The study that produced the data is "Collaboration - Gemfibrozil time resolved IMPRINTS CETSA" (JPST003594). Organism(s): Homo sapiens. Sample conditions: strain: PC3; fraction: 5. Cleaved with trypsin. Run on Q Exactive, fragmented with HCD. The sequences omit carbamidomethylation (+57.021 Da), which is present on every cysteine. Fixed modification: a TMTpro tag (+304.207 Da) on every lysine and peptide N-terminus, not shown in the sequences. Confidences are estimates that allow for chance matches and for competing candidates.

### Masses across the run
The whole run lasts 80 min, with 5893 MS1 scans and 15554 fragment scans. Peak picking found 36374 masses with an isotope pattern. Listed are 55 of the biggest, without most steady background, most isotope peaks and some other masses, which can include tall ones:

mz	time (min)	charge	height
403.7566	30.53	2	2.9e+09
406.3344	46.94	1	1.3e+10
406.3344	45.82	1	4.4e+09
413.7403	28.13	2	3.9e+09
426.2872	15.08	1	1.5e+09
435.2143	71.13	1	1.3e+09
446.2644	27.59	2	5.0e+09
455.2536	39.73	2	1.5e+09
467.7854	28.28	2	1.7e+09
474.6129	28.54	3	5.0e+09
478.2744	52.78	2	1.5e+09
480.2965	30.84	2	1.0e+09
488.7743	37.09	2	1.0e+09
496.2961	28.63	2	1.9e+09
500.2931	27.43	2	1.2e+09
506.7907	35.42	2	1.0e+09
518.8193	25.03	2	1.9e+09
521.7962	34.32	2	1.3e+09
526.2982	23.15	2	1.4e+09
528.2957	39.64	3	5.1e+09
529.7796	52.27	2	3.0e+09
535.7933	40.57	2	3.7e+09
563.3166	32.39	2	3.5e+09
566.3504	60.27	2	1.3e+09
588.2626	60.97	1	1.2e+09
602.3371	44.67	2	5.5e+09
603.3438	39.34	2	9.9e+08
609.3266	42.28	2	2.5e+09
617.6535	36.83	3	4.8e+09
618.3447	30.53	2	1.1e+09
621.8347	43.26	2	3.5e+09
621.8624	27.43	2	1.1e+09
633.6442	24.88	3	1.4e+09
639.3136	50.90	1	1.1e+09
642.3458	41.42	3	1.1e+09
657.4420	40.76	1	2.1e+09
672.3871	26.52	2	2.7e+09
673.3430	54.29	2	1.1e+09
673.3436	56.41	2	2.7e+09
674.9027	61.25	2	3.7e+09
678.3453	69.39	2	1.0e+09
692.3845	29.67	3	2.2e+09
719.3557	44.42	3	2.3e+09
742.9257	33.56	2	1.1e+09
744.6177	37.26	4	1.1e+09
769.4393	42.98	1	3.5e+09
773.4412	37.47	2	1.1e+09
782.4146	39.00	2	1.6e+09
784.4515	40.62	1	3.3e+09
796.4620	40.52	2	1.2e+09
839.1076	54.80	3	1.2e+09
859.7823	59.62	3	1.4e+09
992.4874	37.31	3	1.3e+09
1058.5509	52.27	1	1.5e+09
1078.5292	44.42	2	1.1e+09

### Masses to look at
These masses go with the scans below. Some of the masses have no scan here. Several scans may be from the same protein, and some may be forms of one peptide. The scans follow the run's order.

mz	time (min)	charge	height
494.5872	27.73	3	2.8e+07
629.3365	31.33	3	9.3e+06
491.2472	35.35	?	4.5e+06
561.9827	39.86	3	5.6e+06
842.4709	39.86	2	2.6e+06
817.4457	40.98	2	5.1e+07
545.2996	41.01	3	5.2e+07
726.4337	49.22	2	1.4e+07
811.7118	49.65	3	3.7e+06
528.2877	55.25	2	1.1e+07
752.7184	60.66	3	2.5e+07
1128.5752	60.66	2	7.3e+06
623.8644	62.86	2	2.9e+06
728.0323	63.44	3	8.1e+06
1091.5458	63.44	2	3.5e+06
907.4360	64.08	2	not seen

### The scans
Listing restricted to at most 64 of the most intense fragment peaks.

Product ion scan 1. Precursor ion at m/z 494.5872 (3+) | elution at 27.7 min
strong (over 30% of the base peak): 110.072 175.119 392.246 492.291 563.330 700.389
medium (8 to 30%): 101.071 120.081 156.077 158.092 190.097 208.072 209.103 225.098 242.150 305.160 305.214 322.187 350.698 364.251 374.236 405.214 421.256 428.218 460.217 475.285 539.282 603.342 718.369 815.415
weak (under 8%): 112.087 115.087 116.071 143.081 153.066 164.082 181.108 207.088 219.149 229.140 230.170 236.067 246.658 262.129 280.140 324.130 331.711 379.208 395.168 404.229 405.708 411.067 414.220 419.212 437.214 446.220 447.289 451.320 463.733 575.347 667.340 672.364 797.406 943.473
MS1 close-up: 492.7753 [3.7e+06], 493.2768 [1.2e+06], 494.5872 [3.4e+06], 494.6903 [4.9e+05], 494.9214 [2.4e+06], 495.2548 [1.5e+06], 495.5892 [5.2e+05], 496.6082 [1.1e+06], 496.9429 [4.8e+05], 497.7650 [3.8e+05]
Best match: SM(ox)QN(deam)HAAVFR
Conf.: 99%
Competing matches: n/a
Marked peaks: 563.330 y5 | 110.072 immonium H | 492.291 y4 | 700.389 y6 | 175.119 y1 | 392.246 b1 | 305.160 y2-17 | 120.081 immonium F | 350.698 y6^2+ | 815.415 y7 | 475.285 b2-64 | 158.092 y1-17 | 718.369 b4-64 | 421.256 y3 | 101.071 immonium Q | 209.103 int(HA) | 322.187 y2 | 603.342 b3-64 | 305.214 whole tag | 242.150 int(AAV) | 364.251 a1 | 460.217 b5^2+ | 539.282 b2 | 181.108 int(HA-28) | 280.140 int(HAA) | 112.087 immonium R-17 | 404.229 y3-17 | 115.087 int(AA-28) | 395.168 int(N(deam)HAA) | 379.208 int(HAAV) | 324.130 int(N(deam)HA) | 943.473 y8 | 667.340 b3 | 143.081 int(AA)

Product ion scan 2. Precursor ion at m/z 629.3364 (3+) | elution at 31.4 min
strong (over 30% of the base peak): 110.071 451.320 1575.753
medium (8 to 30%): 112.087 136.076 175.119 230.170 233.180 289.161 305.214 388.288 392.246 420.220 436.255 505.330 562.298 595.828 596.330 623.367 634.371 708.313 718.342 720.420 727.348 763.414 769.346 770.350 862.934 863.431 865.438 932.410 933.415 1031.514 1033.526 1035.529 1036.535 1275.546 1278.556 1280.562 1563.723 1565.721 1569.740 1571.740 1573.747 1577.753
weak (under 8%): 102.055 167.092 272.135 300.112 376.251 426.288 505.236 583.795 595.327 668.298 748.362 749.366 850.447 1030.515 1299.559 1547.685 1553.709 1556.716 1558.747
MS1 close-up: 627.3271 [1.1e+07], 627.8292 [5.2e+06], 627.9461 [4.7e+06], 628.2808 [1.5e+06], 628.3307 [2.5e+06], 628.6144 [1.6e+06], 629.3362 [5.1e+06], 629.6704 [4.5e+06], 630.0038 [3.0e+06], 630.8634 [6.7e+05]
Best match: SIEESCRPGDK
Conf.: 99%
Competing matches: n/a
Marked peaks: 451.320 y1 | 720.420 y4 | 305.214 whole tag | 392.246 b1 | 634.371 b3 | 718.342 b10^2+ | 112.087 immonium R-17 | 763.414 b4 | 505.330 b2 | 562.298 y7^2+ | 623.367 y3 | 583.795 b7^2+ | 850.447 b5 | 102.055 immonium E

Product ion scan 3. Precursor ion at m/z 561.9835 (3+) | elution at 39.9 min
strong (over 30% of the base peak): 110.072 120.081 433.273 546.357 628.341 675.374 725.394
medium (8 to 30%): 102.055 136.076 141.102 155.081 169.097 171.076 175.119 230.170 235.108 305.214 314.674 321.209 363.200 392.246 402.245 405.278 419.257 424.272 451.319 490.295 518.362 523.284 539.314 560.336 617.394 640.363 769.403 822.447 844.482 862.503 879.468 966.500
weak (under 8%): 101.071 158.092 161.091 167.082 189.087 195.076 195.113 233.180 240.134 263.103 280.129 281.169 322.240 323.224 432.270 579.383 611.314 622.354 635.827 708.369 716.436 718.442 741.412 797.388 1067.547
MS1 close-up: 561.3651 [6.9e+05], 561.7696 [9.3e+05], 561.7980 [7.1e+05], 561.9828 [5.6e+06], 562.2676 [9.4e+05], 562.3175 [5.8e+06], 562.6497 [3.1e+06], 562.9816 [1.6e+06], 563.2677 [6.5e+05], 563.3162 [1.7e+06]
Best match: QIATSGPPPEGGLR
Conf.: 99%
Competing matches: n/a
Marked peaks: 433.273 b1 | 546.357 b2 | 725.394 y7 | 628.341 y6 | 617.394 b3 | 822.447 y8 | 305.214 whole tag | 175.119 y1 | 402.245 y4 | 363.200 y7^2+ | 879.468 y9 | 405.278 a1 | 518.362 a2 | 102.055 immonium E | 155.081 int(GP) | 314.674 y6^2+ | 171.076 int(TS-18) | 966.500 y10 | 862.503 b6 | 844.482 b6-18 | 708.369 y7-17 | 1067.547 y11 | 718.442 b4 | 195.113 int(PP) | 158.092 y1-17 | 161.091 int(TS-28) | 189.087 int(TS) | 611.314 y6-17 | 101.071 immonium Q

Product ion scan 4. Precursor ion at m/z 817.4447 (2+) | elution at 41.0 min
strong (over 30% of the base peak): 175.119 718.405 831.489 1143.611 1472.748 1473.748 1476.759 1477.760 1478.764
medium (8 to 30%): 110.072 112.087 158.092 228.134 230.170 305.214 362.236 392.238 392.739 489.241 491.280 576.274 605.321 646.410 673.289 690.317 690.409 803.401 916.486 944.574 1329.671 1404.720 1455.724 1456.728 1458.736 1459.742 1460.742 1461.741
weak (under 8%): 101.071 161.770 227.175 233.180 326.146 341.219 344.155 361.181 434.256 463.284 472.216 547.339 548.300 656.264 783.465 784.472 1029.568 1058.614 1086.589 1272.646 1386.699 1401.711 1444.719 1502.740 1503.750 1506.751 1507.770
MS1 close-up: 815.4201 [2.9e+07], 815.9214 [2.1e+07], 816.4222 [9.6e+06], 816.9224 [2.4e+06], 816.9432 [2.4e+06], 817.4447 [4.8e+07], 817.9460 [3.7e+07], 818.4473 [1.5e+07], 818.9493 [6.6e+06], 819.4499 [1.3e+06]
Best match: GEGGILINSQGER
Conf.: 99%
Competing matches: n/a
Marked peaks: 175.119 y1 | 1143.611 y11 | 718.405 b5 | 831.489 b6 | 605.321 b4 | 690.317 y6 | 576.274 y5 | 690.409 a5 | 158.092 y1-17 | 916.486 y8 | 944.574 b7 | 673.289 y6-17 | 489.241 y4 | 362.236 b1 | 228.134 int(GGI) | 491.280 b2 | 803.401 y7 | 305.214 whole tag | 112.087 immonium R-17 | 344.155 y3-17 | 1058.614 b8 | 1086.589 y10 | 1272.646 y12 | 361.181 y3 | 341.219 int(LIN) | 101.071 immonium Q | 548.300 b3 | 472.216 y4-17 | 463.284 a2 | 1029.568 y9

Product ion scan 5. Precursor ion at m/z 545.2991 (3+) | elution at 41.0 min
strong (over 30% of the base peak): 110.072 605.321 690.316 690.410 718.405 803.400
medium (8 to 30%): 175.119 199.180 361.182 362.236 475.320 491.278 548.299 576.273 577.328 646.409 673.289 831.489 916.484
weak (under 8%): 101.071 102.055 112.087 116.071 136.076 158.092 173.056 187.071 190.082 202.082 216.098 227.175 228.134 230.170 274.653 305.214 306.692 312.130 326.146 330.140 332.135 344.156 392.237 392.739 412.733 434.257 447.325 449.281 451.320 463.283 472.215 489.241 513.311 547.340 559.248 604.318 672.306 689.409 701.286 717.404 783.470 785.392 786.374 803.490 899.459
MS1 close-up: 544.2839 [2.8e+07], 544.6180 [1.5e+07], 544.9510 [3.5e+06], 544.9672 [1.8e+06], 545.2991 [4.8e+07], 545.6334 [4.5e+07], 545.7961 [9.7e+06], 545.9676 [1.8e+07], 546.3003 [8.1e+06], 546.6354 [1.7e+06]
The same neutral mass as scan 4, at another charge and at about the same time. Recurring here: that scan's b6, y1, y3, y4, y5, y6, y7 and y8.
Best match: GEGGILINSQGER
Conf.: 99%
Competing matches: n/a
Marked peaks: 605.321 b4 | 718.405 b5 | 690.316 y6 | 690.410 a5 | 803.400 y7 | 576.273 y5 | 175.119 y1 | 831.489 b6 | 673.289 y6-17 | 916.484 y8 | 548.299 b3 | 199.180 int(IL-28) | 362.236 b1 | 361.182 y3 | 491.278 b2 | 577.328 a4 | 158.092 y1-17 | 786.374 y7-17 | 489.241 y4 | 344.156 y3-17 | 672.306 y6-18 | 101.071 immonium Q | 228.134 int(IN) | 472.215 y4-17 | 227.175 int(IL) | 202.082 int(NS) | 216.098 int(SQ) | 112.087 immonium R-17 | 305.214 whole tag | 899.459 y8-17 | 803.490 a6 | 102.055 immonium E | 330.140 int(NSQ) | 463.283 a2 | 312.130 int(NSQ-18) | 187.071 int(EG) | 559.248 y5-17 | 785.392 y7-18

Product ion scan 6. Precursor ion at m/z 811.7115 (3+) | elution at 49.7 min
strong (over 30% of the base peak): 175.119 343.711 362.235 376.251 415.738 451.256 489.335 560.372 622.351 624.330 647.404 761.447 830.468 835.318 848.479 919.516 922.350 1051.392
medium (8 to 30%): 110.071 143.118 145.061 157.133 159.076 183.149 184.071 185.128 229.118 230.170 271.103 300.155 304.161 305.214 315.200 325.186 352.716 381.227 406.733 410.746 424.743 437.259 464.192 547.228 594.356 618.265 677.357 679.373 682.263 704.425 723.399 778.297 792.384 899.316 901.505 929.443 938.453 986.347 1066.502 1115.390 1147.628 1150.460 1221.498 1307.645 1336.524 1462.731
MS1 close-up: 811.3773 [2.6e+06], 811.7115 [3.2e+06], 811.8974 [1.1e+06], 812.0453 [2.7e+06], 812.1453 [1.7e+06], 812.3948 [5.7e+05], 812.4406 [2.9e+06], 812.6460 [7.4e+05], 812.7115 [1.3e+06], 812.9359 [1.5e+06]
Best match: ALASGGSALDAVESGCAM(ox)CER picked at isotope +1
Conf.: 99%
Competing matches: n/a
Marked peaks: 560.372 b3 | 1051.392 y9-64 | 922.350 y8-64 | 489.335 b2 | 830.468 b7-18 | 919.516 b8 | 647.404 b4 | 175.119 y1 | 761.447 b6 | 376.251 b1 | 848.479 b7 | 835.318 y7-64 | 300.155 int(ALD) | 1150.460 y10-64 | 464.192 y3 | 704.425 b5 | 986.347 y8 | 901.505 b8-18 | 1115.390 y9 | 1336.524 y12-64 | 1221.498 y11-64 | 899.316 y7 | 618.265 y5-64 | 305.214 whole tag | 778.297 y6-64 | 1147.628 b10 | 547.228 y4-64 | 682.263 y5 | 304.161 y2

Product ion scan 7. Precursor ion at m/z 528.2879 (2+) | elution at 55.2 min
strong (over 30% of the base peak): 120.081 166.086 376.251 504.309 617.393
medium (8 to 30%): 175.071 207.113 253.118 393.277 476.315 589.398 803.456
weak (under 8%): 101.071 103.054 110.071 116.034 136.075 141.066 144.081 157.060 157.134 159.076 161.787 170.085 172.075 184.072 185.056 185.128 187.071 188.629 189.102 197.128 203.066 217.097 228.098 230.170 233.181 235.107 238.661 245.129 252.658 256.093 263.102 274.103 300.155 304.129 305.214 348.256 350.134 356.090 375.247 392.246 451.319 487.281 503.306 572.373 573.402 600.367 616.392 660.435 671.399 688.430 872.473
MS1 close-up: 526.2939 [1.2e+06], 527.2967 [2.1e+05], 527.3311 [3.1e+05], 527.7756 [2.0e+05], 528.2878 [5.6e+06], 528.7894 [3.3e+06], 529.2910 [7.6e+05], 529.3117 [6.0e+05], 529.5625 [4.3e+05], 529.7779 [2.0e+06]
Best match: AQLADSF
Conf.: 98%
Competing matches: n/a
Marked peaks: 504.309 b2 | 120.081 immonium F | 166.086 y1 | 376.251 b1 | 617.393 b3 | 253.118 y2 | 589.398 a3 | 175.071 int(DS-28) | 476.315 a2 | 803.456 b5 | 203.066 int(DS) | 348.256 a1 | 305.214 whole tag | 235.107 y2-18 | 688.430 b4 | 101.071 immonium Q | 187.071 int(AD) | 350.134 y3-18 | 600.367 b3-17 | 185.128 int(LA) | 157.134 int(LA-28) | 671.399 b4-17 | 300.155 int(LAD) | 159.076 int(AD-28) | 660.435 a4 | 274.103 int(ADS) | 185.056 int(DS-18) | 872.473 b6-18 | 487.281 b2-17 | 256.093 int(ADS-18)

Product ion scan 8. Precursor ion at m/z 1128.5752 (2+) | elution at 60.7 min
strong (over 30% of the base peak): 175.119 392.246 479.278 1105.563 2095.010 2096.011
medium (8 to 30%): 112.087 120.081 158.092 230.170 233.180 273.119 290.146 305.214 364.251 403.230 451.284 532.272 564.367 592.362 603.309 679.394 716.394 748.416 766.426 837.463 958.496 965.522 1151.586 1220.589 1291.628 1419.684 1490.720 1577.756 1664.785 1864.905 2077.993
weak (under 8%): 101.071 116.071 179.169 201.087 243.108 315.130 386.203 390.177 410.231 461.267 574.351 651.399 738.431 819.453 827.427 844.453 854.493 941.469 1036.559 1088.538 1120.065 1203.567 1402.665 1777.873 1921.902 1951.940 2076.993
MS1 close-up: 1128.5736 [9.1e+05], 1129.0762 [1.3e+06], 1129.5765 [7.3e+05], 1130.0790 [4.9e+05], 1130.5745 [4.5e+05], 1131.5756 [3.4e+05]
Best match: SSLSSAQADFNQLAELDR
Conf.: 99%
Competing matches: n/a
Marked peaks: 175.119 y1 | 1105.563 y9 | 392.246 b1 | 479.278 b2 | 403.230 y3 | 592.362 b3 | 679.394 b4 | 965.522 b7 | 837.463 b6 | 766.426 b5 | 603.309 y5 | 1151.586 b9 | 564.367 a3 | 1664.785 y15 | 1291.628 y11 | 305.214 whole tag | 716.394 y6 | 1577.756 y14 | 1220.589 y10 | 1490.720 y13 | 120.081 immonium F | 364.251 a1 | 158.092 y1-17 | 273.119 y2-17 | 1864.905 y17 | 532.272 y4 | 1419.684 y12 | 748.416 b5-18 | 958.496 y8 | 290.146 y2 | 112.087 immonium R-17 | 451.284 a2 | 1120.065 p-17^2+ | 844.453 y7 | 461.267 b2-18 | 1036.559 b8 | 941.469 y8-17 | 819.453 b6-18 | 243.108 int(NQ) | 386.203 y3-17 | 574.351 b3-18 | 1777.873 y16 | 827.427 y7-17 | 651.399 a4 | 201.087 int(AE) | 390.177 int(FNQ) | 101.071 immonium Q | 1088.538 y9-17 | 1203.567 y10-17 | 738.431 a5 | 1402.665 y12-17 | 315.130 int(QAD)

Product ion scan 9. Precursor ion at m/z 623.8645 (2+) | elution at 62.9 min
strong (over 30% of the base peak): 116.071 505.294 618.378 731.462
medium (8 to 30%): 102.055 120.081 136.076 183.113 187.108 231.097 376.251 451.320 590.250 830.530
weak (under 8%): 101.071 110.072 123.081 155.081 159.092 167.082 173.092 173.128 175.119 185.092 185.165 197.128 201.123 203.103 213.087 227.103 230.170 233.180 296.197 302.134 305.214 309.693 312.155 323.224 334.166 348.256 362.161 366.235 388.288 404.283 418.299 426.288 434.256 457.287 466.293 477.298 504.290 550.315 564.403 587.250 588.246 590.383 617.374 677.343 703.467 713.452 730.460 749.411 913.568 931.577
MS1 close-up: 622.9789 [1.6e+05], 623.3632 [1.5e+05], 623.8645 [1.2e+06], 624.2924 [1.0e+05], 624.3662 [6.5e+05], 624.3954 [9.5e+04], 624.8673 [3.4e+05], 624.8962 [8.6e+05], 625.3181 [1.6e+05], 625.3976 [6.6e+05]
Best match: AELLVTEAP
Conf.: 99%
Competing matches: n/a
Marked peaks: 618.378 b3 | 731.462 b4 | 116.071 y1 | 505.294 b2 | 231.097 int(TE) | 187.108 y2 | 830.530 b5 | 102.055 immonium E | 183.113 int(VT-18) | 376.251 b1 | 590.383 a3 | 913.568 b6-18 | 703.467 a4 | 305.214 whole tag | 203.103 int(TE-28) | 201.123 int(VT) | 213.087 int(TE-18) | 302.134 int(TEA) | 477.298 a2 | 931.577 b6 | 348.256 a1 | 173.128 int(VT-28) | 713.452 b4-18

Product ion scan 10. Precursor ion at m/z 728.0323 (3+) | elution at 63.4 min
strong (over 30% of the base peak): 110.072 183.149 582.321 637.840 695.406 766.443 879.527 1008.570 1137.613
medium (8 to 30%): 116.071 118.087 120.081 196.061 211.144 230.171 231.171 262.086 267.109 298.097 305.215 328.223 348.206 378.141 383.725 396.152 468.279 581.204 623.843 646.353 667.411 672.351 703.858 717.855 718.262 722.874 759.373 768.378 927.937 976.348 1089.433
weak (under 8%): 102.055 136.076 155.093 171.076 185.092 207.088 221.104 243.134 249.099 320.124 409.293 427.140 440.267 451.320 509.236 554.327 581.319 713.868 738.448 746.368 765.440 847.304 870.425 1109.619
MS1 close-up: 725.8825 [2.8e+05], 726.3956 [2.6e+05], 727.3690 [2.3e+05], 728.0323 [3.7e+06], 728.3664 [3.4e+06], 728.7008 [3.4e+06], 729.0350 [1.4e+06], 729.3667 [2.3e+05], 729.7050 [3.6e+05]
Best match: YNLAIEEHCTFGDPIV
Conf.: 99%
Competing matches: n/a
Marked peaks: 766.443 b4 | 110.072 immonium H | 582.321 b2 | 183.149 int(PI-28) | 695.406 b3 | 1137.613 b7 | 879.527 b5 | 1008.570 b6 | 637.840 b8^2+ | 120.081 immonium F | 927.937 b13^2+ | 468.279 b1 | 211.144 int(PI) | 717.855 b9^2+ | 328.223 y3 | 298.097 int(HC) | 667.411 a3 | 759.373 b10-18^2+ | 768.378 b10^2+ | 267.109 int(EH) | 305.215 whole tag | 118.087 y1 | 231.171 y2 | 262.086 int(CT) | 378.141 int(EEH-18) | 396.152 int(EEH) | 102.055 immonium E | 870.425 b12^2+ | 249.099 int(EH-18) | 243.134 int(IE) | 136.076 immonium Y | 1109.619 a7 | 554.327 a2 | 738.448 a4 | 427.140 int(EHC) | 509.236 int(IEEH) | 320.124 int(FGD)

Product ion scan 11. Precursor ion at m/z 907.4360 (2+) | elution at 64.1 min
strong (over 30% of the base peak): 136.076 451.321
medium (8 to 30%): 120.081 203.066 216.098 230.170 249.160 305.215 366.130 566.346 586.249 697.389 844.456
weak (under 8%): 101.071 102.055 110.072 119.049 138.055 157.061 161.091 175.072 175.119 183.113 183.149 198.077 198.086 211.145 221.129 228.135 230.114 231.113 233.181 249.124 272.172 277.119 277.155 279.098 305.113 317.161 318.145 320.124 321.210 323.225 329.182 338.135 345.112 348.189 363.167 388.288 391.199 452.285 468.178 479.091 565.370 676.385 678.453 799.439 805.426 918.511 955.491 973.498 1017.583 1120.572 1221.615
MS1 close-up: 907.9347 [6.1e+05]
Best match: no peptide assigned

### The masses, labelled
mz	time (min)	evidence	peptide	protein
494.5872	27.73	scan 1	SM(ox)QN(deam)HAAVFR	SDHA
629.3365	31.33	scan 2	SIEESCRPGDK	SDHA
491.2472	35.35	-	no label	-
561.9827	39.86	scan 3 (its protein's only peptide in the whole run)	QIATSGPPPEGGLR	SVIP (rests on one peptide)
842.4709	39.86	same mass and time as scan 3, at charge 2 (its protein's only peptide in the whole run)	QIATSGPPPEGGLR	SVIP (rests on one peptide)
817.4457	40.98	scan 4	GEGGILINSQGER	SDHA
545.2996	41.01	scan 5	GEGGILINSQGER	SDHA
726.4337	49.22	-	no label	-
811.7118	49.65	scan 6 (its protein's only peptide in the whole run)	ALASGGSALDAVESGCAM(ox)CER picked at isotope +1	AGA (rests on one peptide)
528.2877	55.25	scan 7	AQLADSF	SPTAN1
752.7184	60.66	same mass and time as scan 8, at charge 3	SSLSSAQADFNQLAELDR	SPTAN1
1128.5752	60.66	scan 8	SSLSSAQADFNQLAELDR	SPTAN1
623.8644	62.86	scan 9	AELLVTEAP	HSPG2
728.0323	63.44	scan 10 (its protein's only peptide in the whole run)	YNLAIEEHCTFGDPIV	CTSZ (rests on one peptide)
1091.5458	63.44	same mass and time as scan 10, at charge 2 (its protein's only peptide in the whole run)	YNLAIEEHCTFGDPIV	CTSZ (rests on one peptide)
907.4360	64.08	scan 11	no label	-

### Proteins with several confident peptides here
- Scans 1, 2, 4 and 5: 3 peptides of Succinate dehydrogenase [ubiquinone] flavoprotein subunit, mitochondrial (SDHA, P31040). These scans cover residues 313-325, 470-480 and 518-527 of its 664 residues.
- Scans 7 and 8: 2 peptides of Spectrin alpha chain, non-erythrocytic 1 (SPTAN1, Q13813). These scans cover residues 567-573 and 2138-2155 of its 2472 residues.